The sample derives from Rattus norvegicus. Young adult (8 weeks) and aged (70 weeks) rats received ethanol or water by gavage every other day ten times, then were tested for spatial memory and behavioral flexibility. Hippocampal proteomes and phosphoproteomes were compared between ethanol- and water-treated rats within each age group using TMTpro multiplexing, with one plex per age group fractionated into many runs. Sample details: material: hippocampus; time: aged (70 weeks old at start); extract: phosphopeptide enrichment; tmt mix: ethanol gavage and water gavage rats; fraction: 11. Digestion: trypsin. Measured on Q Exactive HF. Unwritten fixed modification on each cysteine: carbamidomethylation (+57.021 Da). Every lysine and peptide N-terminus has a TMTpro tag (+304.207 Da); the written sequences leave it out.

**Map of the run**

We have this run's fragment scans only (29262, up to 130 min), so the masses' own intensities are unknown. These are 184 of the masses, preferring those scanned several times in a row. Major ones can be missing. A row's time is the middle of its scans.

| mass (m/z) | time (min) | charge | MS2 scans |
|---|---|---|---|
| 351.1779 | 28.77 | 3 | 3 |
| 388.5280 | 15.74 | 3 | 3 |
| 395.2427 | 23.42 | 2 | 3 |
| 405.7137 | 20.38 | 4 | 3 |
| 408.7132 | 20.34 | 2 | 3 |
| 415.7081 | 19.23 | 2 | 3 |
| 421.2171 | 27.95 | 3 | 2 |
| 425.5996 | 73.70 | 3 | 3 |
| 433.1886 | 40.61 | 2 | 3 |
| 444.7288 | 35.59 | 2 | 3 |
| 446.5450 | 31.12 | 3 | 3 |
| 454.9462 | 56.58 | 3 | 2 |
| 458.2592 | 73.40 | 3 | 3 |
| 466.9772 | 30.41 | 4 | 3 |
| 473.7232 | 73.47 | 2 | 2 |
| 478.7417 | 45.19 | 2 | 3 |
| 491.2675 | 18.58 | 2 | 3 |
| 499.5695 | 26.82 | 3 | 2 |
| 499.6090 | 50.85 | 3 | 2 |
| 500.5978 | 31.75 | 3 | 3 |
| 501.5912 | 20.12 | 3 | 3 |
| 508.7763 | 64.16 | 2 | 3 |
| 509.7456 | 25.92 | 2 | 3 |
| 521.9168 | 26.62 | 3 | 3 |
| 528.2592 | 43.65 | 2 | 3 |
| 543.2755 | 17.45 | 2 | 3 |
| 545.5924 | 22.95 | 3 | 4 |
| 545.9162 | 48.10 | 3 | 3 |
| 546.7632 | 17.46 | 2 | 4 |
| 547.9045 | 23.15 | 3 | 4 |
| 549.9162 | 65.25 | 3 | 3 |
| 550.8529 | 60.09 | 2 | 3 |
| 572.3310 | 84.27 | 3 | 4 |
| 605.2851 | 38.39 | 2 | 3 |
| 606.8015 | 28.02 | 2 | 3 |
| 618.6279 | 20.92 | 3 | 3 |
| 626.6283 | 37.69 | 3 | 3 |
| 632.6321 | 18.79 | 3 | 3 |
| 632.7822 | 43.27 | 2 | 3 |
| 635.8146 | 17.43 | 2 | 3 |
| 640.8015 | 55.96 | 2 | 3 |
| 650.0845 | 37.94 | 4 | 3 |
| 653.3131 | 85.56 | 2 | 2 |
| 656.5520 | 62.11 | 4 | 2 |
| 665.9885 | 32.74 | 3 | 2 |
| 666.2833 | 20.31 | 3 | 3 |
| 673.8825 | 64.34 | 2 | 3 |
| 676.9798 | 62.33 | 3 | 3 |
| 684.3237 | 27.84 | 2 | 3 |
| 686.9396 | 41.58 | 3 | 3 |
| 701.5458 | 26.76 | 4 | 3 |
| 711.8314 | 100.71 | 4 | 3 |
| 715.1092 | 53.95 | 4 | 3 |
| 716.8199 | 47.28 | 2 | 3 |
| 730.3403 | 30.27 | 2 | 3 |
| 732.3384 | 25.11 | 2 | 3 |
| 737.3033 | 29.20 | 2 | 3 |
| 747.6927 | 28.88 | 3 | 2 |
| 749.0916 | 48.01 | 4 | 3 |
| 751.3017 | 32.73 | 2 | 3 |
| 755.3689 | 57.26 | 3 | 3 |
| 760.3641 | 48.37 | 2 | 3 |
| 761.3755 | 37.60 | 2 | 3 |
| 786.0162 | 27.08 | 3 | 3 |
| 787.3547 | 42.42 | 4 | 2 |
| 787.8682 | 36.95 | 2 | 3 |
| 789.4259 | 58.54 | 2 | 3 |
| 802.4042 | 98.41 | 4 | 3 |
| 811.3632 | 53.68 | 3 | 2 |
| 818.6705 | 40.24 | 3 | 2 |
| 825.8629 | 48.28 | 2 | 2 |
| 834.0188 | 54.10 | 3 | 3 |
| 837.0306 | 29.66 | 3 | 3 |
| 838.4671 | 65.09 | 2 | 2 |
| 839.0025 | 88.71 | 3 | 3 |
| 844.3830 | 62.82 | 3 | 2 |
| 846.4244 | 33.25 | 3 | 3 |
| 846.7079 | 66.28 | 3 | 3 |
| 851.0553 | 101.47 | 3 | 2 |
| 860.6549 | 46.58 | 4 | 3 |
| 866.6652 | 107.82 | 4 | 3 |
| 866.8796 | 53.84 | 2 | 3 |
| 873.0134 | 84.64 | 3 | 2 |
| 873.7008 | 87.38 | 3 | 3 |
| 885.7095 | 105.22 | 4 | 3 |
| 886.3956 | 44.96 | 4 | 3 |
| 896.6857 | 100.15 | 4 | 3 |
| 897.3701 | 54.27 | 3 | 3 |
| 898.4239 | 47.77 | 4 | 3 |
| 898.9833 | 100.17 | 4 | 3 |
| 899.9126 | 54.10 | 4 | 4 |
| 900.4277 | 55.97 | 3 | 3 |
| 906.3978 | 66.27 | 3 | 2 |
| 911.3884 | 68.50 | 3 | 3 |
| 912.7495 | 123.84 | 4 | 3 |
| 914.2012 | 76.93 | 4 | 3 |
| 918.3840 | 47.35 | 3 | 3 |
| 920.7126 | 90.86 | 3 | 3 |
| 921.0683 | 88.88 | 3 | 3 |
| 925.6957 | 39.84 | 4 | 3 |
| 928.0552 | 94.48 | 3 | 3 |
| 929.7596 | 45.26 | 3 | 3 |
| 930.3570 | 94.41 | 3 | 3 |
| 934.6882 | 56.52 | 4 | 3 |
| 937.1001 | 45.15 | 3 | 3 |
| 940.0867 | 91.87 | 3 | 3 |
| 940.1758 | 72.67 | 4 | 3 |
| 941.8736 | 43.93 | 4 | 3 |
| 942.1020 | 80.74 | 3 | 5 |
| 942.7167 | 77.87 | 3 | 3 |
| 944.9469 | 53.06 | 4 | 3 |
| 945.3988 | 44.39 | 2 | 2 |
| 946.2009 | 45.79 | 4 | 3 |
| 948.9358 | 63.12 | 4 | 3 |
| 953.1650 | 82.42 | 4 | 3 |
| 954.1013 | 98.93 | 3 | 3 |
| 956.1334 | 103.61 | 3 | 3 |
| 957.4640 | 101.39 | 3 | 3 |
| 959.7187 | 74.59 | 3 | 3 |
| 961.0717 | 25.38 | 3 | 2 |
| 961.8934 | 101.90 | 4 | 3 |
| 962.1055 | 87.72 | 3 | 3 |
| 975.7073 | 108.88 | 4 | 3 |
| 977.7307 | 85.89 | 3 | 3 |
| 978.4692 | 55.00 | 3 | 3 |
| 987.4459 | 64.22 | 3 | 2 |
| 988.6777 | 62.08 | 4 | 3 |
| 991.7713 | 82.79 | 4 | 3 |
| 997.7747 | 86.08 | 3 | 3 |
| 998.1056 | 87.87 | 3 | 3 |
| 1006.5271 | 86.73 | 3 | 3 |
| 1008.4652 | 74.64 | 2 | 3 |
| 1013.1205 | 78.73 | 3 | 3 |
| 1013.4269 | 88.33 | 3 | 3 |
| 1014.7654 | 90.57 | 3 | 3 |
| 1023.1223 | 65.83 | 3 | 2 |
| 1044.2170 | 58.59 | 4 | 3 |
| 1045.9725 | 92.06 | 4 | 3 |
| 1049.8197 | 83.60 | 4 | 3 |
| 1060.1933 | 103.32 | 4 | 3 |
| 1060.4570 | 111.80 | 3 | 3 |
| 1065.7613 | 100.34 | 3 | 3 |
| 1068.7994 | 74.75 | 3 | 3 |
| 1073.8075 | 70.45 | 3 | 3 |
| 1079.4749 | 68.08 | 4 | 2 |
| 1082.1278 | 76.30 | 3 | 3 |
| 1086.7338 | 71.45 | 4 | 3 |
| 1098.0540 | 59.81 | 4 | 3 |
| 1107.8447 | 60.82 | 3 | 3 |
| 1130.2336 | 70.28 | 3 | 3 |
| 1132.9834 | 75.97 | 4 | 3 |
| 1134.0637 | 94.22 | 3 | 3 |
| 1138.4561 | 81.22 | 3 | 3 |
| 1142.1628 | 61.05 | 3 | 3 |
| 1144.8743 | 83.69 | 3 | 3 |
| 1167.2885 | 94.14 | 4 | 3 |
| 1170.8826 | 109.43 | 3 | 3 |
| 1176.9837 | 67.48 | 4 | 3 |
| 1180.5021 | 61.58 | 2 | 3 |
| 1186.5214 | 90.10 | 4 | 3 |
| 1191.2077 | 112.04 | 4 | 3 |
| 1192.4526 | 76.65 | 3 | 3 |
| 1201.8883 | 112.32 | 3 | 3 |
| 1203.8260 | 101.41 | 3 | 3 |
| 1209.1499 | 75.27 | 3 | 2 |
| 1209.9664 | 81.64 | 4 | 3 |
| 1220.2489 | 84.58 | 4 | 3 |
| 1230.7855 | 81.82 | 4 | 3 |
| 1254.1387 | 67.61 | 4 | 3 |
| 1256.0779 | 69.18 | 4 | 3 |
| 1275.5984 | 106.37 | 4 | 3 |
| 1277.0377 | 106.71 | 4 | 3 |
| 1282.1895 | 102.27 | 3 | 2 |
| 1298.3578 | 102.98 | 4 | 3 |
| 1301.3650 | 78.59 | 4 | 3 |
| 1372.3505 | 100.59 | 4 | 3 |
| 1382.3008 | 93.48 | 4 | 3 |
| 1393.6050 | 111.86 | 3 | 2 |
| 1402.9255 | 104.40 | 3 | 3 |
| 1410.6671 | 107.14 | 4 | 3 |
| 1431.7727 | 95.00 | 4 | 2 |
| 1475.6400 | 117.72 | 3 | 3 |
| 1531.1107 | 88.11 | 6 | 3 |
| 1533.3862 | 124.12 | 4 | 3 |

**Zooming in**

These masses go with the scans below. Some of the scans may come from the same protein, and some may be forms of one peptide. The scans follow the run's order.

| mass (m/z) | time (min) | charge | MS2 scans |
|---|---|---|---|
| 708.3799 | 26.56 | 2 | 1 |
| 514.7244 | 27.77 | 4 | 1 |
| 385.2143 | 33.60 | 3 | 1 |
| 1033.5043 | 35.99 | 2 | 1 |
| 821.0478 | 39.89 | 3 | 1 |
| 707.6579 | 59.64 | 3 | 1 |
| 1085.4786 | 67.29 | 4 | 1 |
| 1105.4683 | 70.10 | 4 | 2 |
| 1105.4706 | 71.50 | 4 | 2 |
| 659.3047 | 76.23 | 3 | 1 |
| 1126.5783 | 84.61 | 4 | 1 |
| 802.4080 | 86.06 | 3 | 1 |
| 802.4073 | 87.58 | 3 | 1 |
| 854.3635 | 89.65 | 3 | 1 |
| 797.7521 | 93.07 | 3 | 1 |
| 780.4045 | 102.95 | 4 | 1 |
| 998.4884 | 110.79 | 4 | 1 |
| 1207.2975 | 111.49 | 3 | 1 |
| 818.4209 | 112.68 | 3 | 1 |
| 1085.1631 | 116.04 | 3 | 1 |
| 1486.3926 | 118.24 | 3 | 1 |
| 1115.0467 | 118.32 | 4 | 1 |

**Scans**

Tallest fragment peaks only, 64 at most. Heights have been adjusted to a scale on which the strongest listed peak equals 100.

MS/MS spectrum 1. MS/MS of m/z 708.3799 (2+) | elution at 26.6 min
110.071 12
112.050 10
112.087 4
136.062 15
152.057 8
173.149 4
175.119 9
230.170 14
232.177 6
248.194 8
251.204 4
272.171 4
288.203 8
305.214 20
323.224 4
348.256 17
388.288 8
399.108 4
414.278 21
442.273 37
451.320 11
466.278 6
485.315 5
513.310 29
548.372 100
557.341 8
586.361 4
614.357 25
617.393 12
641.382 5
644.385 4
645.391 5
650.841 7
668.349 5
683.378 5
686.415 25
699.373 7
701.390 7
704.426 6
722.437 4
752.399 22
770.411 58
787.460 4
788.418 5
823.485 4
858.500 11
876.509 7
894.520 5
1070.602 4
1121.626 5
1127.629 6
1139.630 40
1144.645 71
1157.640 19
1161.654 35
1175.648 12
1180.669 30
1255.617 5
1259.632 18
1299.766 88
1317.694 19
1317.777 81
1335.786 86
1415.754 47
Potential peptides:
- HATSS[Phospho]PK (very strong)
Source protein: Adenylate cyclase type 9 (Adcy9, M0R5U4)
Peak identities:
| m/z | ion |
|---|---|
| 110.07 | imm. H |
| 305.21 | cleaved tag |
| 414.28 | a_1 |
| 442.27 | b_1 |
| 451.32 | y_1 |
| 485.32 | a_2 |
| 513.31 | b_2 |
| 548.37 | y_2 |
| 586.36 | a_3 |
| 614.36 | b_3 |
| 617.39 | y_3-H3PO4 |
| 683.38 | b_4-H2O |
| 699.37 | prec-H2O 2+ |
| 701.39 | b_4 |
| 704.43 | y_4-H3PO4 |
| 770.41 | b_5-H3PO4 |
| 876.51 | y_6-H3PO4 |
| 1415.75 | prec |

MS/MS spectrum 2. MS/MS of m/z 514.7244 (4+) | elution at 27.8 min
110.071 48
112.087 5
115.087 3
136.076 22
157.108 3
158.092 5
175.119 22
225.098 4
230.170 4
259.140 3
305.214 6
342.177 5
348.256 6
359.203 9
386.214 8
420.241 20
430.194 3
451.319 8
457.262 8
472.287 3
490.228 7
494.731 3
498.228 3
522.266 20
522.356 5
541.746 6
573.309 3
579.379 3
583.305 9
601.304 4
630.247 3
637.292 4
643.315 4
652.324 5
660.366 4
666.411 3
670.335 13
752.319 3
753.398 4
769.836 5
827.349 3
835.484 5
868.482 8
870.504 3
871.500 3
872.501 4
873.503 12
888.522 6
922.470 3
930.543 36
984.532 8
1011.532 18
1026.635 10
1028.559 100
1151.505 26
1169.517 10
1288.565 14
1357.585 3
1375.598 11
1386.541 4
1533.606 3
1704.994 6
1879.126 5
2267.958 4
Potential peptides:
- DYSHS[Phospho]SSRDDYPSR (strong)
Source protein: RNA-binding motif protein, X chromosome retrogene-like (Rbmxrtl, P84586) (or a close relative)
Peak identities:
| m/z | ion |
|---|---|
| 110.07 | imm. H |
| 112.09 | imm. R-NH3 |
| 136.08 | imm. Y |
| 157.11 | y_1-H2O |
| 158.09 | y_1-NH3 |
| 175.12 | y_1 |
| 225.10 | SH internal |
| 305.21 | cleaved tag |
| 342.18 | y_3-NH3 |
| 359.20 | y_3 |
| 420.24 | b_1 |
| 490.23 | prec-H3PO4 4+ |
| 498.23 | y_8 2+ |
| 522.27 | y_4 |
| 541.75 | y_9 2+ |
| 583.31 | b_2 |
| 637.29 | y_5 |
| 652.32 | b_3-H2O |
| 670.34 | b_3 |
| 752.32 | y_6 |
| 769.84 | y_13-H3PO4 2+ |
| 1151.51 | y_10-H3PO4 |
| 1288.57 | y_11-H3PO4 |
| 1375.60 | y_12-H3PO4 |
| 1386.54 | y_11 |

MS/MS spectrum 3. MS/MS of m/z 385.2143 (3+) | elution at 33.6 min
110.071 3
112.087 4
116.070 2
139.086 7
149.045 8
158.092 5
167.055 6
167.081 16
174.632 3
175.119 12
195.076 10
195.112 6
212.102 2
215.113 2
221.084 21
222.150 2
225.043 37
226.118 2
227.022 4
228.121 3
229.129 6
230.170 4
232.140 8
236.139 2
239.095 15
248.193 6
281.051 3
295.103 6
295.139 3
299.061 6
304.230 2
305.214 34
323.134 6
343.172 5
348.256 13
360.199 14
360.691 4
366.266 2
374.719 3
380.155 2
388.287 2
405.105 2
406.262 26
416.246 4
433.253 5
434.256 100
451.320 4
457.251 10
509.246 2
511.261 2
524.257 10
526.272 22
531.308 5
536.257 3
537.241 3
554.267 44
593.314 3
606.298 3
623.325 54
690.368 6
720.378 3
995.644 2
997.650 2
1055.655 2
Potential peptides:
- EPPS[Dehydrated]PQGR (strong)
Source protein: MAP kinase-activating death domain protein (Madd, O08873)
Peak identities:
| m/z | ion |
|---|---|
| 112.09 | imm. R-NH3 |
| 139.09 | PS[Dehydrated]-CO internal |
| 158.09 | y_1-NH3 |
| 167.08 | PS[Dehydrated] internal |
| 175.12 | y_1 |
| 195.11 | PP internal |
| 215.11 | y_2-NH3 |
| 226.12 | PQ internal |
| 229.13 | y_4 2+ |
| 232.14 | y_2 |
| 295.14 | S[Dehydrated]PQ internal |
| 305.21 | cleaved tag |
| 343.17 | y_3-NH3 |
| 360.20 | y_3 |
| 360.69 | y_7 2+ |
| 406.26 | a_1 |
| 434.26 | b_1 |
| 457.25 | y_4 |
| 509.25 | y_5-NH3 |
| 526.27 | y_5 |
| 531.31 | b_2 |
| 606.30 | y_6-NH3 |
| 623.33 | y_6 |
| 720.38 | y_7 |

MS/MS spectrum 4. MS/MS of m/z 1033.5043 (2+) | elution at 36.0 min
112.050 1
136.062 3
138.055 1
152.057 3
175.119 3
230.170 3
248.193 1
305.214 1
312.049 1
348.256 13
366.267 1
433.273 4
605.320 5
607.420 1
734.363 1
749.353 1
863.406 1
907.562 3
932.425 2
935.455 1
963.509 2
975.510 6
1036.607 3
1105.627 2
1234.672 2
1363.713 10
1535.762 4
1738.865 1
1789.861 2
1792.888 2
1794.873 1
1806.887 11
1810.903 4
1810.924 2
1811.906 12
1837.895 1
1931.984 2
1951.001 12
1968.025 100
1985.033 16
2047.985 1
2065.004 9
Potential peptides:
- QGDEES[Phospho]ENSVKR (very strong)
Source protein: Adenylate cyclase type 9 (Adcy9, M0R5U4)
Peak identities:
| m/z | ion |
|---|---|
| 175.12 | y_1 |
| 305.21 | cleaved tag |
| 433.27 | b_1 |
| 605.32 | b_3 |
| 607.42 | y_2 |
| 734.36 | b_4 |
| 863.41 | b_5 |
| 907.56 | y_5 |
| 932.43 | b_6-H3PO4 |
| 1036.61 | y_6 |
| 1105.63 | y_7-H3PO4 |
| 1234.67 | y_8-H3PO4 |
| 1363.71 | y_9-H3PO4 |
| 1535.76 | y_11-H3PO4 |

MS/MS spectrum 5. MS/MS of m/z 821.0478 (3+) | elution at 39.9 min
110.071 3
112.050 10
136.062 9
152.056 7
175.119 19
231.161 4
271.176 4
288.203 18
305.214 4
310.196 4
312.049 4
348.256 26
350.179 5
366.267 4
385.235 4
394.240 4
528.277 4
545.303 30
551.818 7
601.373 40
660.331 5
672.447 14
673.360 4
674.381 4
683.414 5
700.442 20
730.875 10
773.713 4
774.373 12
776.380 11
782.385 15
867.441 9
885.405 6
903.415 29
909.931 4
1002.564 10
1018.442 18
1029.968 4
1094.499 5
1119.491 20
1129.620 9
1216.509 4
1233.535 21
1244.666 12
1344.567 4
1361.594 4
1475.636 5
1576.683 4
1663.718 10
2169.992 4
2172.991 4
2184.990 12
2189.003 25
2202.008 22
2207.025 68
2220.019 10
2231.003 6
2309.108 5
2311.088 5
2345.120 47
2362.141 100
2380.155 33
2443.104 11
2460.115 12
Potential peptides:
- RAS[Phospho]VSTNQNTDENDQELR (very strong)
Source protein: Tankyrase 1 binding protein 1 (Tnks1bp1, D3ZF26)
Peak identities:
| m/z | ion |
|---|---|
| 175.12 | y_1 |
| 231.16 | b_1 2+ |
| 271.18 | y_2-NH3 |
| 288.20 | y_2 |
| 305.21 | cleaved tag |
| 350.18 | b_3 2+ |
| 394.24 | b_5-H3PO4 2+ |
| 528.28 | y_4-NH3 |
| 545.30 | y_4 |
| 601.37 | b_3-H3PO4 |
| 660.33 | y_5 |
| 673.36 | b_10-H3PO4 2+ |
| 700.44 | b_4-H3PO4 |
| 730.88 | b_11-H3PO4 2+ |
| 774.37 | y_6 |
| 867.44 | b_5-H2O |
| 885.41 | y_7-H2O |
| 903.42 | y_7 |
| 909.93 | b_14-H3PO4 2+ |
| 1002.56 | b_7-H3PO4 |
| 1018.44 | y_8 |
| 1119.49 | y_9 |
| 1216.51 | y_10-NH3 |
| 1233.54 | y_10 |
| 1244.67 | b_9-H3PO4 |
| 1344.57 | y_11-NH3 |
| 1361.59 | y_11 |
| 1475.64 | y_12 |
| 1576.68 | y_13 |
| 1663.72 | y_14 |

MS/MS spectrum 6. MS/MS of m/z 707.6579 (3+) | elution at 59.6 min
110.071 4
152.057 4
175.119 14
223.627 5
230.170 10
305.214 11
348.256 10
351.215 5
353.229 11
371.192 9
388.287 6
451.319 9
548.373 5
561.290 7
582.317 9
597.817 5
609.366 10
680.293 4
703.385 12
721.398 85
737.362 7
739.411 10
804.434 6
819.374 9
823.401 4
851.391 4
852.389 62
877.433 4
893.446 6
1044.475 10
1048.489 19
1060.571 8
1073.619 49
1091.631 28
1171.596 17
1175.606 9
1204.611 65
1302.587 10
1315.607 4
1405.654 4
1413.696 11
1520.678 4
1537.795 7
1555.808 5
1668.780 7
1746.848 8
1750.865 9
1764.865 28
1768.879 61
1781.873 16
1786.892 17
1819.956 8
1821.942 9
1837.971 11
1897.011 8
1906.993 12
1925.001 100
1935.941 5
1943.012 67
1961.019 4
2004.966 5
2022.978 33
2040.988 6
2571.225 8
Potential peptides:
- SSEEDLRT[Phospho]PPRPVS[Phospho]S (moderate)
- SSEEDLRT[Phospho]PPRPVSS[Phospho] (very weak)
The site of the modification is ambiguous.
Source protein: MAP kinase-activating death domain protein (Madd, O08873)
Peak identities under the best match:
| m/z | ion |
|---|---|
| 305.21 | cleaved tag |
| 351.22 | PPR internal |
| 353.23 | RPV internal |
| 371.19 | y_4-H3PO4 |
| 561.29 | b_7 2+ |
| 721.40 | y_7-H3PO4 |
| 737.36 | b_4 |
| 819.37 | y_7 |
| 852.39 | b_5 |
| 1171.60 | y_10-H3PO4 |
| 1204.61 | b_8-H3PO4 |
| 1302.59 | b_8 |

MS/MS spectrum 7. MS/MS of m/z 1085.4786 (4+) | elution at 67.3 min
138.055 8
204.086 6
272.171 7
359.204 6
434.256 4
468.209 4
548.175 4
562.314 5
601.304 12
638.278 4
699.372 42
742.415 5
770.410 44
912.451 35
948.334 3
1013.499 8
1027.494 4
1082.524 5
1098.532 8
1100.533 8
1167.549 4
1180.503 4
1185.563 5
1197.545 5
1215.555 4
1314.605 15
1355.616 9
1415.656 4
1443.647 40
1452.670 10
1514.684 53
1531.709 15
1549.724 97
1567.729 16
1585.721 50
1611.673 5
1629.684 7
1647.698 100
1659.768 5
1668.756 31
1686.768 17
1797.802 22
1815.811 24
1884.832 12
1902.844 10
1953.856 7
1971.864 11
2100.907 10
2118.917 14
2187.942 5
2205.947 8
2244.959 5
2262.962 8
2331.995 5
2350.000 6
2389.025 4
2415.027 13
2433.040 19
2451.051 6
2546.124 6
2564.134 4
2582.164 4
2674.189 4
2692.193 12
Potential peptides:
- EGAHAPCASEEAATESSESGSTLQPPS[Phospho]ADSTPDVNQSPR (moderate)
- EGAHAPCASEEAATESSESGSTLQPPSADS[Phospho]TPDVNQSPR (very weak)
The site of the modification is ambiguous.
Source protein: MAP kinase-activating death domain protein (Madd, O08873)
Peak identities under the best match:
| m/z | ion |
|---|---|
| 272.17 | y_2 |
| 359.20 | y_3 |
| 434.26 | b_1 |
| 548.18 | PPS[Phospho]AD internal |
| 562.31 | b_3 |
| 601.30 | y_5 |
| 699.37 | b_4 |
| 742.42 | a_5 |
| 770.41 | b_5 |
| 912.45 | y_8 |
| 1013.50 | y_9 |
| 1027.49 | b_7 |
| 1082.52 | y_10-H2O |
| 1098.53 | b_8 |
| 1100.53 | y_10 |
| 1167.55 | b_9-H2O |
| 1185.56 | b_9 |
| 1197.55 | y_11-H2O |
| 1215.56 | y_11 |
| 1314.61 | b_10 |
| 1355.62 | y_13-H3PO4 |
| 1415.66 | a_11 |
| 1443.65 | b_11 |
| 1452.67 | y_14-H3PO4 |
| 1514.68 | b_12 |
| 1549.72 | y_15-H3PO4 |
| 1585.72 | b_13 |
| 1611.67 | b_29-NH3 2+ |
| 1629.68 | y_15-H2O |
| 1647.70 | y_15 |
| 1668.76 | b_14-H2O |
| 1686.77 | b_14 |
| 1797.80 | b_15-H2O |
| 1815.81 | b_15 |
| 1884.83 | b_16-H2O |
| 1902.84 | b_16 |
| 1971.86 | b_17-H2O |
| 2100.91 | b_18-H2O |
| 2118.92 | b_18 |
| 2187.94 | b_19-H2O |
| 2205.95 | b_19 |
| 2244.96 | b_20-H2O |
| 2262.96 | b_20 |
| 2332.00 | b_21-H2O |
| 2350.00 | b_21 |
| 2433.04 | b_22-H2O |
| 2451.05 | b_22 |
| 2546.12 | b_23-H2O |
| 2564.13 | b_23 |
| 2674.19 | b_24-H2O |
| 2692.19 | b_24 |

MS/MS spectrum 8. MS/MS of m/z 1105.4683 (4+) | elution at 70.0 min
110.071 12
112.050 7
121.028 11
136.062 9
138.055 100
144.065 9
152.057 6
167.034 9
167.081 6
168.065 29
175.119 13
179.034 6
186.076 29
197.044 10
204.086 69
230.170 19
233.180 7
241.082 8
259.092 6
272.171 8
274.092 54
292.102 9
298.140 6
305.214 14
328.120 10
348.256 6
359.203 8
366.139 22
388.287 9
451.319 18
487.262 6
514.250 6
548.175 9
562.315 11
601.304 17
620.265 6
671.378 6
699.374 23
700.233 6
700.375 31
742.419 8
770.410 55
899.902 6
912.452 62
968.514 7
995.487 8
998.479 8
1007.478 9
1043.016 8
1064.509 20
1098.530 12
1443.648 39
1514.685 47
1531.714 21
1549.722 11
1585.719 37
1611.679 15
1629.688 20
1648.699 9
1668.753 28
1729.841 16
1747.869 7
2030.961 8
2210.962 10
Potential peptides:
- EGAHAPCASEEAATES[Phospho]SESGSTLQPPSADST[Phospho]PDVNQSPR (very weak)
- EGAHAPCASEEAATESS[Phospho]ESGSTLQPPSADST[Phospho]PDVNQSPR (very weak)
- EGAHAPCASEEAATESSES[Phospho]GSTLQPPSADST[Phospho]PDVNQSPR (very weak)
- EGAHAPCASEEAATESSESGS[Phospho]TLQPPSADST[Phospho]PDVNQSPR (very weak)
The site of the modification is ambiguous.
Source protein: MAP kinase-activating death domain protein (Madd, O08873), if the peptide is right
Peak identities under the best match:
| m/z | ion |
|---|---|
| 110.07 | imm. H |
| 175.12 | y_1 |
| 241.08 | EE-H2O internal |
| 259.09 | EE internal |
| 272.17 | y_2 |
| 305.21 | cleaved tag |
| 359.20 | y_3 |
| 487.26 | y_4 |
| 514.25 | b_7 2+ |
| 562.32 | b_3 |
| 601.30 | y_5 |
| 671.38 | a_4 |
| 699.37 | b_4 |
| 700.38 | y_6 |
| 742.42 | a_5 |
| 770.41 | b_5 |
| 912.45 | y_8 |
| 995.49 | y_9-H3PO4 |
| 1098.53 | b_8 |
| 1443.65 | b_11 |
| 1514.69 | b_12 |
| 1549.72 | y_15-H3PO4 |
| 1585.72 | b_13 |
| 1611.68 | b_29-NH3 2+ |
| 1629.69 | y_15-H2O |
| 1668.75 | b_14-H2O |

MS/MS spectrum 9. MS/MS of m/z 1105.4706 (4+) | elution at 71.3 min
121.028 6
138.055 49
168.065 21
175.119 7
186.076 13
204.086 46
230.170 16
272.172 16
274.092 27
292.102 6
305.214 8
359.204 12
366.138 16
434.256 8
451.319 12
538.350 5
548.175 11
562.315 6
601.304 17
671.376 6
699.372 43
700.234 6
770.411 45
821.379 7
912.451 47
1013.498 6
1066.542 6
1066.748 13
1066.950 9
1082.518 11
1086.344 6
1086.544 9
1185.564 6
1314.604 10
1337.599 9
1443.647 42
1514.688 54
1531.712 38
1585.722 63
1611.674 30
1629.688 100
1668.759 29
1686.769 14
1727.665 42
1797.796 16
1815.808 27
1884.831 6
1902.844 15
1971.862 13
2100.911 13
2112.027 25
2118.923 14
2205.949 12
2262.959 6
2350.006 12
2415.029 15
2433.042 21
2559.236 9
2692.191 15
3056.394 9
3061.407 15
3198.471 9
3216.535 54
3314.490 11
Potential peptides:
- EGAHAPCASEEAATESSESGSTLQPPS[Phospho]ADS[Phospho]TPDVNQSPR (strong)
- EGAHAPCASEEAATESSESGSTLQPPS[Phospho]ADST[Phospho]PDVNQSPR (very weak)
The site of the modification is ambiguous.
Source protein: MAP kinase-activating death domain protein (Madd, O08873)
Peak identities under the best match:
| m/z | ion |
|---|---|
| 175.12 | y_1 |
| 272.17 | y_2 |
| 305.21 | cleaved tag |
| 359.20 | y_3 |
| 434.26 | b_1 |
| 548.18 | PPS[Phospho]AD internal |
| 562.32 | b_3 |
| 601.30 | y_5 |
| 671.38 | a_4 |
| 699.37 | b_4 |
| 770.41 | b_5 |
| 912.45 | y_8 |
| 1013.50 | y_9 |
| 1082.52 | y_10-H3PO4 |
| 1185.56 | b_9 |
| 1314.60 | b_10 |
| 1337.60 | b_24-H2O 2+ |
| 1443.65 | b_11 |
| 1514.69 | b_12 |
| 1585.72 | b_13 |
| 1611.67 | b_29-NH3 2+ |
| 1629.69 | y_15-H3PO4 |
| 1668.76 | b_14-H2O |
| 1686.77 | b_14 |
| 1727.67 | y_15 |
| 1797.80 | b_15-H2O |
| 1815.81 | b_15 |
| 1884.83 | b_16-H2O |
| 1902.84 | b_16 |
| 1971.86 | b_17-H2O |
| 2100.91 | b_18-H2O |
| 2118.92 | b_18 |
| 2205.95 | b_19 |
| 2262.96 | b_20 |
| 2350.01 | b_21 |
| 2433.04 | b_22-H2O |
| 2692.19 | b_24 |

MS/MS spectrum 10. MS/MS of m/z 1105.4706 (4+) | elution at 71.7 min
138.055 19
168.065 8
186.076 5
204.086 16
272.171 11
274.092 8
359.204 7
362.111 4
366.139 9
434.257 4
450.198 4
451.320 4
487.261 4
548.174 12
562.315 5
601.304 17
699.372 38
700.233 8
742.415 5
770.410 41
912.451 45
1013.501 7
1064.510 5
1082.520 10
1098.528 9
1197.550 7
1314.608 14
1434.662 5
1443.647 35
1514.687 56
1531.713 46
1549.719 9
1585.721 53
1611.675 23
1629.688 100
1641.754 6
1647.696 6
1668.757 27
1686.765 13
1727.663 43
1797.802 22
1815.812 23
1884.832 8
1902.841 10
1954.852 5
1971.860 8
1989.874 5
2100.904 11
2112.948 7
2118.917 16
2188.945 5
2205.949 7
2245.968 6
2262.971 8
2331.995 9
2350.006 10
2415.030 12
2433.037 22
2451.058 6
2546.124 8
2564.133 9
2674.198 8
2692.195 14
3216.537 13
Same precursor as scan 9 and at about the same time. Shared peaks include scan 9's b_21, b_24, y_2, y_3, y_5, y_8, y_9 and y_15.
Potential peptides:
- EGAHAPCASEEAATESSESGSTLQPPS[Phospho]ADS[Phospho]TPDVNQSPR (strong)
- EGAHAPCASEEAATESSESGSTLQPPS[Phospho]ADST[Phospho]PDVNQSPR (very weak)
The site of the modification is ambiguous.
Source protein: MAP kinase-activating death domain protein (Madd, O08873)
Peak identities under the best match:
| m/z | ion |
|---|---|
| 272.17 | y_2 |
| 359.20 | y_3 |
| 362.11 | PPS[Phospho] internal |
| 434.26 | b_1 |
| 487.26 | y_4 |
| 548.17 | PPS[Phospho]AD internal |
| 562.32 | b_3 |
| 601.30 | y_5 |
| 699.37 | b_4 |
| 742.42 | a_5 |
| 770.41 | b_5 |
| 912.45 | y_8 |
| 1013.50 | y_9 |
| 1082.52 | y_10-H3PO4 |
| 1098.53 | b_8 |
| 1197.55 | y_11-H3PO4 |
| 1314.61 | b_10 |
| 1443.65 | b_11 |
| 1514.69 | b_12 |
| 1585.72 | b_13 |
| 1611.68 | b_29-NH3 2+ |
| 1629.69 | y_15-H3PO4 |
| 1647.70 | y_32-H3PO4 2+ |
| 1668.76 | b_14-H2O |
| 1686.77 | b_14 |
| 1727.66 | y_15 |
| 1797.80 | b_15-H2O |
| 1815.81 | b_15 |
| 1884.83 | b_16-H2O |
| 1902.84 | b_16 |
| 1971.86 | b_17-H2O |
| 1989.87 | b_17 |
| 2100.90 | b_18-H2O |
| 2118.92 | b_18 |
| 2205.95 | b_19 |
| 2262.97 | b_20 |
| 2332.00 | b_21-H2O |
| 2350.01 | b_21 |
| 2433.04 | b_22-H2O |
| 2451.06 | b_22 |
| 2546.12 | b_23-H2O |
| 2564.13 | b_23 |
| 2674.20 | b_24-H2O |
| 2692.20 | b_24 |

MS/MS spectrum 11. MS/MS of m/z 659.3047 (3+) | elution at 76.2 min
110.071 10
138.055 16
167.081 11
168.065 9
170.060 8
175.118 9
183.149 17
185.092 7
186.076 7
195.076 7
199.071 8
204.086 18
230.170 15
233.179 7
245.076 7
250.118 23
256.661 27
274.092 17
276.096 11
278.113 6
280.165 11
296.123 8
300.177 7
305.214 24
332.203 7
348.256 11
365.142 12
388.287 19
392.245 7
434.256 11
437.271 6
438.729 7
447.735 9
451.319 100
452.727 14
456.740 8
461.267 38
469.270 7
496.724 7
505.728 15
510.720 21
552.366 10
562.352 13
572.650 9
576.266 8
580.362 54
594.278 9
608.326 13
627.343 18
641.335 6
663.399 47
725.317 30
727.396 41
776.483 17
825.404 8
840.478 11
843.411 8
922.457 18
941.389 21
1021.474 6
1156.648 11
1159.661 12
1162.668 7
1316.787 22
Potential peptides:
- SS[Phospho]PSES[Phospho]PLM[Oxidation]EK (weak)
- SS[Phospho]PS[Phospho]ESPLM[Oxidation]EK (very weak)
The site of the modification is ambiguous.
Source protein: Sodium-dependent phosphate transporter 1 (Slc20a1, Q9JJP0)
Peak identities under the best match:
| m/z | ion |
|---|---|
| 305.21 | cleaved tag |
| 392.25 | b_1 |
| 437.27 | y_5-CH4SO 2+ |
| 451.32 | y_1 |
| 461.27 | b_2-H3PO4 |
| 469.27 | y_5 2+ |
| 562.35 | y_2-H2O |
| 580.36 | y_2 |
| 663.40 | y_3-CH4SO |
| 725.32 | b_4-H2O |
| 727.40 | y_3 |
| 776.48 | y_4-CH4SO |
| 840.48 | y_4 |
| 941.39 | b_6-H3PO4 |

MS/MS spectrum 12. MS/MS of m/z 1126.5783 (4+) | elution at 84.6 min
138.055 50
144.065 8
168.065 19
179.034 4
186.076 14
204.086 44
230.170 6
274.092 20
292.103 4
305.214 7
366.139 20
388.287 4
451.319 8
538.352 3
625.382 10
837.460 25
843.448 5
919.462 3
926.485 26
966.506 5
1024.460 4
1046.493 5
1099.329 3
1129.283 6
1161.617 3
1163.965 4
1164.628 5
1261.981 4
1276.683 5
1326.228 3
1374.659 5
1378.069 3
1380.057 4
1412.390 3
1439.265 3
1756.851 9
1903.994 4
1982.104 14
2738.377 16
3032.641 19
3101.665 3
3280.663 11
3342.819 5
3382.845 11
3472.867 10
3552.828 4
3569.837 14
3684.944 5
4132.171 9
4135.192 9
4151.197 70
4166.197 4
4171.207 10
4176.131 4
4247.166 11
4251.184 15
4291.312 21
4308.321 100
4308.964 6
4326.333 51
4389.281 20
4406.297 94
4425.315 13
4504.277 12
Potential peptides: no reliable match

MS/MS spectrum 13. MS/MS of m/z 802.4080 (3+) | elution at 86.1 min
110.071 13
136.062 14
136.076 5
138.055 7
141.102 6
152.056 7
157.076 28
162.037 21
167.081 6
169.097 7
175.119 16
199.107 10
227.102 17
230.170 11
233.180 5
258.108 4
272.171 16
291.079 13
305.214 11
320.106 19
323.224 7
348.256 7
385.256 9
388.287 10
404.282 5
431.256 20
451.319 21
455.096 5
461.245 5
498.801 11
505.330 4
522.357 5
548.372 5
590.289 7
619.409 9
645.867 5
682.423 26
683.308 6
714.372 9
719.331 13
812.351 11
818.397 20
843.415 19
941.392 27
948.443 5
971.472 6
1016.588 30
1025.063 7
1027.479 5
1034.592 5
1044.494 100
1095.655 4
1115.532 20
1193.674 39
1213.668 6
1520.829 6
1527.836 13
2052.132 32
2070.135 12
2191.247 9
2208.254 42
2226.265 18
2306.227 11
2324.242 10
Potential peptides:
- KGSDGAS[Phospho]PPAS[Phospho]PSIIPR (strong)
Source protein: Mitogen-activated protein kinase kinase kinase 10 (Map3k10, D3ZG83)
Peak identities:
| m/z | ion |
|---|---|
| 175.12 | y_1 |
| 272.17 | y_2 |
| 305.21 | cleaved tag |
| 385.26 | y_3 |
| 498.80 | b_4 2+ |
| 645.87 | b_8-H3PO4 2+ |
| 682.42 | y_6 |
| 1016.59 | y_10-H3PO4 |
| 1193.67 | b_7-H3PO4 |

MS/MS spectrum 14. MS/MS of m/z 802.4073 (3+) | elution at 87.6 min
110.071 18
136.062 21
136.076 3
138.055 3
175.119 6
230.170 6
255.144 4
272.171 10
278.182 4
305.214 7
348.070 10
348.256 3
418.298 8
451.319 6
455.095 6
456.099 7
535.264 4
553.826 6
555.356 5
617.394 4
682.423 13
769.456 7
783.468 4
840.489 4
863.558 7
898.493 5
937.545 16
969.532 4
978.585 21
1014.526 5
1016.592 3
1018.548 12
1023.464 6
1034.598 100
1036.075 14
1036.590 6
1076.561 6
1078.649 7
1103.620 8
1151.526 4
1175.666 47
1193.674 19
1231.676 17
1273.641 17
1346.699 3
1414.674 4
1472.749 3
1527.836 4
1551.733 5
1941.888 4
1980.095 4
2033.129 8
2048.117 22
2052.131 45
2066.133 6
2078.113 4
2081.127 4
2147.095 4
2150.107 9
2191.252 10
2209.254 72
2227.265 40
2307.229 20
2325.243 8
Same precursor as scan 13, but 2 min later. A modification may sit on another residue here, which would move the fragments between the two sites. Recurring here: scan 13's y_1, y_2 and y_6.
Potential peptides:
- KGS[Phospho]DGAS[Phospho]PPASPSIIPR (very strong)
Source protein: Mitogen-activated protein kinase kinase kinase 10 (Map3k10, D3ZG83)
Peak identities:
| m/z | ion |
|---|---|
| 175.12 | y_1 |
| 255.14 | y_2-NH3 |
| 272.17 | y_2 |
| 305.21 | cleaved tag |
| 553.83 | b_6-H3PO4 2+ |
| 682.42 | y_6 |
| 769.46 | y_7 |
| 840.49 | y_8 |
| 863.56 | b_3-H3PO4 |
| 937.55 | y_9 |
| 978.59 | b_4-H3PO4 |
| 1016.59 | y_10-H2O |
| 1034.60 | y_10 |
| 1076.56 | b_4 |
| 1103.62 | y_11-H3PO4 |
| 1231.68 | y_13-H3PO4 |
| 1273.64 | b_7-H3PO4 |
| 1346.70 | y_14-H3PO4 |

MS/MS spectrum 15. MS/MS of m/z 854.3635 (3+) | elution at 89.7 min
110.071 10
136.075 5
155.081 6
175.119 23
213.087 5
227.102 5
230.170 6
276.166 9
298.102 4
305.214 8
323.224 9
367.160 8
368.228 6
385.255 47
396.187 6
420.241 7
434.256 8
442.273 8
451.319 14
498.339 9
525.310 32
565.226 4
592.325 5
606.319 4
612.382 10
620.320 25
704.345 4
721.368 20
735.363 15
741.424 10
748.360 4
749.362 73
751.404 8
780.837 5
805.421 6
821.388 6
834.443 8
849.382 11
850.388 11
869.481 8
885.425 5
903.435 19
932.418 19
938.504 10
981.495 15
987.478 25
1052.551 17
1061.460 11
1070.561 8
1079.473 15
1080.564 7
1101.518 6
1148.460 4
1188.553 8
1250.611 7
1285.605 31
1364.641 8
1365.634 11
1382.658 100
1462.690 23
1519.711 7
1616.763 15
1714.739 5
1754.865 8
Potential peptides:
- EGEEPGPDS[Phospho]ENS[Phospho]QENLPLR (very strong)
Source protein: MAP kinase-activating death domain protein (Madd, O08873)
Peak identities:
| m/z | ion |
|---|---|
| 175.12 | y_1 |
| 305.21 | cleaved tag |
| 367.16 | PGPD internal |
| 368.23 | y_3-NH3 |
| 385.26 | y_3 |
| 434.26 | b_1 |
| 498.34 | y_4 |
| 592.33 | a_3 |
| 612.38 | y_5 |
| 620.32 | b_3 |
| 721.37 | a_4 |
| 741.42 | y_6 |
| 749.36 | b_4 |
| 780.84 | y_13-H3PO4 2+ |
| 869.48 | y_7 |
| 885.43 | b_6-H2O |
| 903.44 | b_6 |
| 938.50 | y_8-H3PO4 |
| 1052.55 | y_9-H3PO4 |
| 1714.74 | y_15-H3PO4 |

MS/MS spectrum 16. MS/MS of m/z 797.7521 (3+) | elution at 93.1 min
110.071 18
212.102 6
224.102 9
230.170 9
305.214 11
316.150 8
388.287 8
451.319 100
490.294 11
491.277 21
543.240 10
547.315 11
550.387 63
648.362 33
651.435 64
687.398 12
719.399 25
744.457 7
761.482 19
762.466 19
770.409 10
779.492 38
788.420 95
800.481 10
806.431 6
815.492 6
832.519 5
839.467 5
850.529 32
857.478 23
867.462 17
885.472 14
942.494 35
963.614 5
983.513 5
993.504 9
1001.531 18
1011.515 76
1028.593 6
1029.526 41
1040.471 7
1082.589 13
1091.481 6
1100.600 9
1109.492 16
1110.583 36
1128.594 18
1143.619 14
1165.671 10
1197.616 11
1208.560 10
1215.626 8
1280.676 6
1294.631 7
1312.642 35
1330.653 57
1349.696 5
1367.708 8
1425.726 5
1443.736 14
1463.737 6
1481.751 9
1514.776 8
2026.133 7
Potential peptides:
- GQGTAS[Phospho]PGSVSDLAQTVK (very strong)
Source protein: Adenylate cyclase type 9 (Adcy9, M0R5U4)
Peak identities:
| m/z | ion |
|---|---|
| 305.21 | cleaved tag |
| 316.15 | SDL internal |
| 451.32 | y_1 |
| 490.29 | b_2 |
| 543.24 | PGSVSD internal |
| 547.32 | b_3 |
| 550.39 | y_2 |
| 648.36 | b_4 |
| 651.44 | y_3 |
| 719.40 | b_5 |
| 761.48 | y_4-H2O |
| 762.47 | y_4-NH3 |
| 779.49 | y_4 |
| 788.42 | b_6-H3PO4 |
| 832.52 | y_5-H2O |
| 850.53 | y_5 |
| 885.47 | b_7-H3PO4 |
| 942.49 | b_8-H3PO4 |
| 963.61 | y_6 |
| 1029.53 | b_9-H3PO4 |
| 1040.47 | b_8 |
| 1109.49 | b_9-H2O |
| 1128.59 | b_10-H3PO4 |
| 1165.67 | y_8 |
| 1208.56 | b_10-H2O |
| 1215.63 | b_11-H3PO4 |
| 1330.65 | b_12-H3PO4 |
| 1443.74 | b_13-H3PO4 |
| 1514.78 | b_14-H3PO4 |

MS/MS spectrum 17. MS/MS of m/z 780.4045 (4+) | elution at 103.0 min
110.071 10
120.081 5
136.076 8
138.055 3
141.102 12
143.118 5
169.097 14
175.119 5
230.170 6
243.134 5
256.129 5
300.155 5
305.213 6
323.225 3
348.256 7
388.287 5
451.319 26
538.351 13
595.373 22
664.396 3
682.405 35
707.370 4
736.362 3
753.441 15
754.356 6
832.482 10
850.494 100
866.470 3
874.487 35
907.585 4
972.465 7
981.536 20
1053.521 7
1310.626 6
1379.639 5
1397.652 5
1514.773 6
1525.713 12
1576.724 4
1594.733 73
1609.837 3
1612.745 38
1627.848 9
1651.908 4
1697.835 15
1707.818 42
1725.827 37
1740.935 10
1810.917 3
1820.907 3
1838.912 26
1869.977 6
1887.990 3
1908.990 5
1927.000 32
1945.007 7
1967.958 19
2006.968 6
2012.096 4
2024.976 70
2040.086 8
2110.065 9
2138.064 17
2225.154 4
Potential peptides:
- CLARS[Phospho]PPSGSQSLLEGIMPASGSK (very strong)
Source protein: Tankyrase 1 binding protein 1 (Tnks1bp1, D3ZF26)
Peak identities:
| m/z | ion |
|---|---|
| 141.10 | PA-CO internal |
| 169.10 | PA internal |
| 243.13 | LE internal |
| 256.13 | PAS internal |
| 300.16 | LEG internal |
| 305.21 | cleaved tag |
| 451.32 | y_1 |
| 538.35 | y_2 |
| 595.37 | y_3 |
| 664.40 | y_4-H2O |
| 682.41 | y_4 |
| 753.44 | y_5 |
| 754.36 | b_11-H2O 2+ |
| 832.48 | y_6-H2O |
| 850.49 | y_6 |
| 874.49 | b_5-H3PO4 |
| 972.47 | b_5 |
| 981.54 | y_7 |
| 1310.63 | b_9 |
| 1379.64 | b_10-H2O |
| 1397.65 | b_10 |
| 1514.77 | b_12-H3PO4 |
| 1525.71 | b_11 |
| 1594.73 | b_12-H2O |
| 1612.75 | b_12 |
| 1627.85 | b_13-H3PO4 |
| 1697.84 | a_13 |
| 1707.82 | b_13-H2O |
| 1725.83 | b_13 |
| 1740.94 | b_14-H3PO4 |
| 1810.92 | a_14 |
| 1820.91 | b_14-H2O |
| 1838.91 | b_14 |
| 1869.98 | b_15-H3PO4 |
| 1927.00 | b_16-H3PO4 |
| 1967.96 | b_15 |
| 2006.97 | b_16-H2O |
| 2024.98 | b_16 |
| 2040.09 | b_17-H3PO4 |
| 2110.07 | a_17 |
| 2138.06 | b_17 |

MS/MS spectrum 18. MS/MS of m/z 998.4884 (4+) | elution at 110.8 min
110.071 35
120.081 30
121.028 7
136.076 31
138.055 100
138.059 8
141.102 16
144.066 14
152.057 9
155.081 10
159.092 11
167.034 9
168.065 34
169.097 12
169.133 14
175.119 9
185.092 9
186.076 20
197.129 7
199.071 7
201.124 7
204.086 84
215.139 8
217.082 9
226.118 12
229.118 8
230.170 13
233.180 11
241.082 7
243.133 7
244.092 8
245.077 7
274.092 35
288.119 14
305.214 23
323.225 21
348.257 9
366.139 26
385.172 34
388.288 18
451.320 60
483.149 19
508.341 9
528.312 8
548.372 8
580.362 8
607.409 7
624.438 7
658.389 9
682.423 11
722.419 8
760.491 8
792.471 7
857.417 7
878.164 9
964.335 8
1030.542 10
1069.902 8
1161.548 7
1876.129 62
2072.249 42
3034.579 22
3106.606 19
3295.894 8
Potential peptides:
- VIQATTHFLQKPVPGFEECEDAVTSDPAT[Phospho]D (strong)
Source protein: Protein farnesyltransferase subunit beta (Fntb, Q02293)
Peak identities:
| m/z | ion |
|---|---|
| 110.07 | imm. H |
| 120.08 | imm. F |
| 217.08 | y_2-H3PO4 |
| 288.12 | y_3-H3PO4 |
| 305.21 | cleaved tag |
| 385.17 | y_4-H3PO4 |
| 483.15 | y_4 |
| 528.31 | b_7 2+ |
| 658.39 | b_9 2+ |
| 722.42 | b_10 2+ |
| 1876.13 | b_11 |
| 2072.25 | b_13 |
| 3106.61 | b_22 |

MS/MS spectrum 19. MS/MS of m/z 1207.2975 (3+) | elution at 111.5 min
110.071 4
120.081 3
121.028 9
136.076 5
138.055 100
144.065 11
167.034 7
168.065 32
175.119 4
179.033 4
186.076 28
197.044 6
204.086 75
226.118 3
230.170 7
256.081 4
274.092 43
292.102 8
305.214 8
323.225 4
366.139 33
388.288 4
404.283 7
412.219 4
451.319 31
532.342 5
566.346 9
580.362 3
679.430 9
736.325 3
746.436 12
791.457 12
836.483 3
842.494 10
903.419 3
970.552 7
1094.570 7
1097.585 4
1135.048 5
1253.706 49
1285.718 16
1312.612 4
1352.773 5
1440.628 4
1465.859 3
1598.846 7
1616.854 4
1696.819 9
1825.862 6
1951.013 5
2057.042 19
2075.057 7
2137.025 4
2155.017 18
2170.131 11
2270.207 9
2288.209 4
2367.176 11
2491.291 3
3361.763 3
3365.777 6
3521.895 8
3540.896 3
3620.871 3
Potential peptides:
- VQVDGSIGRS[Phospho]PTDEITN[Deamidated]LVPSVQYLDK (strong)
Source protein: Adenylate cyclase type 9 (Adcy9, M0R5U4)
Peak identities:
| m/z | ion |
|---|---|
| 136.08 | imm. Y |
| 305.21 | cleaved tag |
| 404.28 | b_1 |
| 412.22 | PSVQ internal |
| 451.32 | y_1 |
| 532.34 | b_2 |
| 566.35 | y_2 |
| 679.43 | y_3 |
| 746.44 | b_4 |
| 842.49 | y_4 |
| 970.55 | y_5 |
| 1253.71 | y_8 |
| 1285.72 | b_10-H3PO4 |
| 1352.77 | y_9 |
| 1465.86 | y_10 |
| 1598.85 | b_13-H3PO4 |
| 1696.82 | b_13 |
| 1825.86 | b_14 |
| 2057.04 | b_17-H3PO4 |
| 2137.03 | b_17-H2O |
| 2155.02 | b_17 |
| 2170.13 | b_18-H3PO4 |
| 2367.18 | b_19 |

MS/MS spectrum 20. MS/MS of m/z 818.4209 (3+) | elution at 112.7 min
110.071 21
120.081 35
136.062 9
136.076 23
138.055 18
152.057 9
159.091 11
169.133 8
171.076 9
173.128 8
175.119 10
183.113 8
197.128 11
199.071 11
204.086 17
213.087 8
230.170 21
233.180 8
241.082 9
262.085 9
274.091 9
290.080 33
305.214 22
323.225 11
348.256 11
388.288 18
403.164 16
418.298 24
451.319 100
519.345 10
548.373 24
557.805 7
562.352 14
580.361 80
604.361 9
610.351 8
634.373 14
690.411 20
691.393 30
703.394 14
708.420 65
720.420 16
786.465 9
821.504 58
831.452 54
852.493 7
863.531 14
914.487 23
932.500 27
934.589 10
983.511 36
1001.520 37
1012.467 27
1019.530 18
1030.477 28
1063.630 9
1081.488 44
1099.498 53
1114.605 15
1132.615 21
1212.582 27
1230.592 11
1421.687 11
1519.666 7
Potential peptides:
- LTN[Deamidated]SQT[Phospho]SLCEILQEK (moderate)
- LTNSQ[Deamidated]T[Phospho]SLCEILQEK (very weak)
Source protein: Adenylate cyclase type 9 (Adcy9, M0R5U4)
Peak identities under the best match:
| m/z | ion |
|---|---|
| 262.09 | CE-CO internal |
| 290.08 | CE internal |
| 305.21 | cleaved tag |
| 403.16 | LCE internal |
| 418.30 | b_1 |
| 451.32 | y_1 |
| 519.35 | b_2 |
| 562.35 | y_2-H2O |
| 580.36 | y_2 |
| 634.37 | b_3 |
| 690.41 | y_3-H2O |
| 691.39 | y_3-NH3 |
| 703.39 | b_4-H2O |
| 708.42 | y_3 |
| 821.50 | y_4 |
| 831.45 | b_5-H2O |
| 932.50 | b_6-H3PO4 |
| 934.59 | y_5 |
| 1012.47 | b_6-H2O |
| 1019.53 | b_7-H3PO4 |
| 1030.48 | b_6 |
| 1063.63 | y_6 |
| 1099.50 | b_7-H2O |
| 1132.62 | b_8-H3PO4 |
| 1212.58 | b_8-H2O |
| 1230.59 | b_8 |
| 1421.69 | b_10-H3PO4 |
| 1519.67 | b_10 |

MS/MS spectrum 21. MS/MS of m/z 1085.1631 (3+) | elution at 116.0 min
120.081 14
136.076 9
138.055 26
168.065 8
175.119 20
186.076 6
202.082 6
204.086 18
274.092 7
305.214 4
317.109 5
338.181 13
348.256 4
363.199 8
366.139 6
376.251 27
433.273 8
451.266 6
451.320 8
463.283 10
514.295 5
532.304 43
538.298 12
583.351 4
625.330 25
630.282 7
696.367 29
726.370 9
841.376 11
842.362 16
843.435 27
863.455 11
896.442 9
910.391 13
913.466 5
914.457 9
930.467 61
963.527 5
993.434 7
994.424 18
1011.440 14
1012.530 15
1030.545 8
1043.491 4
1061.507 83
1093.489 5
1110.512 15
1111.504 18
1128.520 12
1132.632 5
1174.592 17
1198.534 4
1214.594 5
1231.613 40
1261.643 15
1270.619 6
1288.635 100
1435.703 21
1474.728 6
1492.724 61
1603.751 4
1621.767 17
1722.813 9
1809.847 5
Potential peptides:
- ASS[Phospho]PNSTVSNN[Deamidated]STEGFGGIMSFASSLYR (weak)
- ASS[Phospho]PNSTVSN[Deamidated]NSTEGFGGIMSFASSLYR (very weak)
- ASS[Phospho]PNSTVSNNSTEGFGGIMSFASSLYR at M+1 (very weak)
The 1 Da shift has two readings: isotope or deamidation.
Source protein: MAP kinase-activating death domain protein (Madd, O08873)
Peak identities under the best match:
| m/z | ion |
|---|---|
| 120.08 | imm. F |
| 136.08 | imm. Y |
| 175.12 | y_1 |
| 202.08 | NS internal |
| 305.21 | cleaved tag |
| 317.11 | SNN[Deamidated] internal |
| 338.18 | y_2 |
| 348.26 | a_1 |
| 376.25 | b_1 |
| 451.27 | y_3 |
| 463.28 | b_2 |
| 532.30 | b_3-H3PO4 |
| 538.30 | y_4 |
| 625.33 | y_5 |
| 630.28 | b_3 |
| 696.37 | y_6 |
| 841.38 | b_5 |
| 843.44 | y_7 |
| 910.39 | b_6-H2O |
| 930.47 | y_8 |
| 1011.44 | b_7-H2O |
| 1030.55 | b_8-H3PO4 |
| 1043.49 | y_9-H2O |
| 1061.51 | y_9 |
| 1110.51 | b_8-H2O |
| 1111.50 | b_8-NH3 |
| 1128.52 | b_8 |
| 1174.59 | y_10 |
| 1198.53 | b_9-NH3 |
| 1214.59 | y_11-NH3 |
| 1231.61 | y_11 |
| 1270.62 | y_12-H2O |
| 1288.64 | y_12 |
| 1435.70 | y_13 |
| 1492.72 | y_14 |
| 1603.75 | y_15-H2O |
| 1621.77 | y_15 |
| 1722.81 | y_16 |
| 1809.85 | y_17 |

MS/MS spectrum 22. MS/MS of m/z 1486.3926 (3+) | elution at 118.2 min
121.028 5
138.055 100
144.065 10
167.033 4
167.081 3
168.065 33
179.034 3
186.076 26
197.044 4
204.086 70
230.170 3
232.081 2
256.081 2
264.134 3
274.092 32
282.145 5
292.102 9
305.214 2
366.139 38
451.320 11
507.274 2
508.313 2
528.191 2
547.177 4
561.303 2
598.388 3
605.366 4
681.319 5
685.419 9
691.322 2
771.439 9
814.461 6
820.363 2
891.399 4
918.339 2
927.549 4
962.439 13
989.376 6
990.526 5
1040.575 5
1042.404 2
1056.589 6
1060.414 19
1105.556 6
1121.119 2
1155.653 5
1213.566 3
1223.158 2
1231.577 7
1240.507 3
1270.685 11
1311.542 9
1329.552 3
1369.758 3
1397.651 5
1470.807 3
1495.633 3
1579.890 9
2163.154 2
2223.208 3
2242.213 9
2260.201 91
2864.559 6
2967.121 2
Potential peptides:
- SDS[Phospho]DEAAPTAPS[Phospho]PPPSLLPPSPSTNPLVDVELESFK (strong)
Source protein: Mitogen-activated protein kinase kinase kinase 10 (Map3k10, D3ZG83)
Peak identities:
| m/z | ion |
|---|---|
| 264.13 | PPS-H2O internal |
| 282.15 | PPS internal |
| 305.21 | cleaved tag |
| 451.32 | y_1 |
| 507.27 | b_2 |
| 508.31 | PPSLL internal |
| 598.39 | y_2 |
| 605.37 | PPPSLL internal |
| 685.42 | y_3 |
| 691.32 | b_4-H3PO4 |
| 814.46 | y_4 |
| 820.36 | b_5-H3PO4 |
| 891.40 | b_6-H3PO4 |
| 918.34 | b_5 |
| 927.55 | y_5 |
| 962.44 | b_7-H3PO4 |
| 989.38 | b_6 |
| 1042.40 | b_7-H2O |
| 1056.59 | y_6 |
| 1060.41 | b_7 |
| 1155.65 | y_7 |
| 1231.58 | b_10-H3PO4 |
| 1240.51 | b_9-H2O |
| 1270.69 | y_8 |
| 1311.54 | b_10-H2O |
| 1329.55 | b_10 |
| 1369.76 | y_9 |
| 1495.63 | b_12-H3PO4 |
| 1579.89 | y_11 |
| 2163.15 | y_17 |
| 2260.20 | y_18 |
| 2864.56 | y_24 |

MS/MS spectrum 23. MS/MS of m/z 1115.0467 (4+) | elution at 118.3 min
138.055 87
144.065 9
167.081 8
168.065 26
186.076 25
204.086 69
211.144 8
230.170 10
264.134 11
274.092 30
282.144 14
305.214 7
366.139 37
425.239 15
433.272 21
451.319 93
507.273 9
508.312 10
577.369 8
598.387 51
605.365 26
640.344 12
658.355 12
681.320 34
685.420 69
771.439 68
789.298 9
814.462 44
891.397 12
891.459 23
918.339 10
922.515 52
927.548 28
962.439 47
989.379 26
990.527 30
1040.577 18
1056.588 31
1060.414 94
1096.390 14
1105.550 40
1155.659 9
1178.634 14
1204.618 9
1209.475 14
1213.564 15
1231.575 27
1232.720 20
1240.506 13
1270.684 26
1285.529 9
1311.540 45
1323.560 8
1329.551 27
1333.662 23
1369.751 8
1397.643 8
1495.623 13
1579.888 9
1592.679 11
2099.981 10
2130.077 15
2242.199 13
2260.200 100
Same neutral mass as scan 22, at another charge and at about the same time. The peaks in common include scan 22's y_4, y_5, y_6, y_7, y_8, y_9, y_11 and y_18.
Potential peptides:
- SDS[Phospho]DEAAPTAPS[Phospho]PPPSLLPPSPSTNPLVDVELESFK (strong)
- S[Phospho]DSDEAAPTAPS[Phospho]PPPSLLPPSPSTNPLVDVELESFK (very weak)
The site of the modification is ambiguous.
Source protein: Mitogen-activated protein kinase kinase kinase 10 (Map3k10, D3ZG83)
Peak identities under the best match:
| m/z | ion |
|---|---|
| 211.14 | LP internal |
| 264.13 | PPS-H2O internal |
| 282.14 | PPS internal |
| 305.21 | cleaved tag |
| 425.24 | PLVD internal |
| 451.32 | y_1 |
| 507.27 | b_2 |
| 508.31 | PPSLL internal |
| 598.39 | y_2 |
| 605.37 | PPPSLL internal |
| 685.42 | y_3 |
| 789.30 | b_4 |
| 814.46 | y_4 |
| 891.40 | b_6-H3PO4 |
| 918.34 | b_5 |
| 927.55 | y_5 |
| 962.44 | b_7-H3PO4 |
| 989.38 | b_6 |
| 1056.59 | y_6 |
| 1060.41 | b_7 |
| 1155.66 | y_7 |
| 1178.63 | y_19-NH3 2+ |
| 1231.58 | b_10-H3PO4 |
| 1240.51 | b_9-H2O |
| 1270.68 | y_8 |
| 1311.54 | b_10-H2O |
| 1329.55 | b_10 |
| 1369.75 | y_9 |
| 1495.62 | b_12-H3PO4 |
| 1579.89 | y_11 |
| 1592.68 | b_13-H3PO4 |
| 2099.98 | b_18-H3PO4 |
| 2242.20 | y_18-H2O |
| 2260.20 | y_18 |

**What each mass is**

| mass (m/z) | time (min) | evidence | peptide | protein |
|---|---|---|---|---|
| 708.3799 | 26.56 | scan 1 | HATSS[Phospho]PK | Adcy9 |
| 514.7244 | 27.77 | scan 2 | DYSHS[Phospho]SSRDDYPSR | Rbmxrtl (or a close relative) |
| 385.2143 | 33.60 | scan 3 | EPPS[Dehydrated]PQGR | Madd |
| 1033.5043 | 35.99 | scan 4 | QGDEES[Phospho]ENSVKR | Adcy9 |
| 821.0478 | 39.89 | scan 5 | RAS[Phospho]VSTNQNTDENDQELR | Tnks1bp1 |
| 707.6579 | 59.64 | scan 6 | SSEEDLRT[Phospho]PPRPVS[Phospho]S (site uncertain) | Madd |
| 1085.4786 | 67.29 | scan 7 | EGAHAPCASEEAATESSESGSTLQPPS[Phospho]ADSTPDVNQSPR (site uncertain) | Madd |
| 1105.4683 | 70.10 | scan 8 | EGAHAPCASEEAATES[Phospho]SESGSTLQPPSADST[Phospho]PDVNQSPR (only a guess) | Madd, if the peptide is right |
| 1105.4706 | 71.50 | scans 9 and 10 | EGAHAPCASEEAATESSESGSTLQPPS[Phospho]ADS[Phospho]TPDVNQSPR (site uncertain) | Madd |
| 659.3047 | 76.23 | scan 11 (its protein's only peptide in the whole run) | SS[Phospho]PSES[Phospho]PLM[Oxidation]EK (site uncertain) | Slc20a1 (rests on one peptide) |
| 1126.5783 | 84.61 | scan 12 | no label | - |
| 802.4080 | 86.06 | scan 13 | KGSDGAS[Phospho]PPAS[Phospho]PSIIPR | Map3k10 |
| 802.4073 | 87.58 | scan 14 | KGS[Phospho]DGAS[Phospho]PPASPSIIPR | Map3k10 |
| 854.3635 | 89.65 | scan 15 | EGEEPGPDS[Phospho]ENS[Phospho]QENLPLR | Madd |
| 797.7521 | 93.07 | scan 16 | GQGTAS[Phospho]PGSVSDLAQTVK | Adcy9 |
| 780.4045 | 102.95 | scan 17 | CLARS[Phospho]PPSGSQSLLEGIMPASGSK | Tnks1bp1 |
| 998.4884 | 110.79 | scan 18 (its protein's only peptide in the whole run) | VIQATTHFLQKPVPGFEECEDAVTSDPAT[Phospho]D | Fntb (rests on one peptide) |
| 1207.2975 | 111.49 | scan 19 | VQVDGSIGRS[Phospho]PTDEITN[Deamidated]LVPSVQYLDK | Adcy9 |
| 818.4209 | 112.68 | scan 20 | LTN[Deamidated]SQT[Phospho]SLCEILQEK (uncertain) | Adcy9 |
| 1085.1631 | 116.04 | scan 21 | ASS[Phospho]PNSTVSNN[Deamidated]STEGFGGIMSFASSLYR (uncertain) | Madd |
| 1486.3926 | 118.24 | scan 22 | SDS[Phospho]DEAAPTAPS[Phospho]PPPSLLPPSPSTNPLVDVELESFK | Map3k10 |
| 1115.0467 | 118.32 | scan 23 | SDS[Phospho]DEAAPTAPS[Phospho]PPPSLLPPSPSTNPLVDVELESFK (site uncertain) | Map3k10 |

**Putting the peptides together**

- Scans 1, 4, 16, 19 and 20: 5 peptides of Adenylate cyclase type 9 (Adcy9, M0R5U4). These scans cover residues 349-367, 605-622, 704-718 and 1284-1310 of its 1373 residues.
- Scans 3, 6, 7, 9, 10, 15 and 21: 5 peptides of MAP kinase-activating death domain protein (Madd, O08873). These scans cover residues 119-157, 680-698, 827-854, 906-913 and 1588-1602 of its 1602 residues. Scan 8 may belong here too.
- Scans 5 and 17: 2 peptides of Tankyrase 1 binding protein 1 (Tnks1bp1, D3ZF26). These scans cover residues 881-898 and 1418-1441 of its 1705 residues.
- Scans 13, 14, 22 and 23: 2 peptides of Mitogen-activated protein kinase kinase kinase 10 (Map3k10, D3ZG83). These scans cover residues 496-512 and 756-791 of its 940 residues.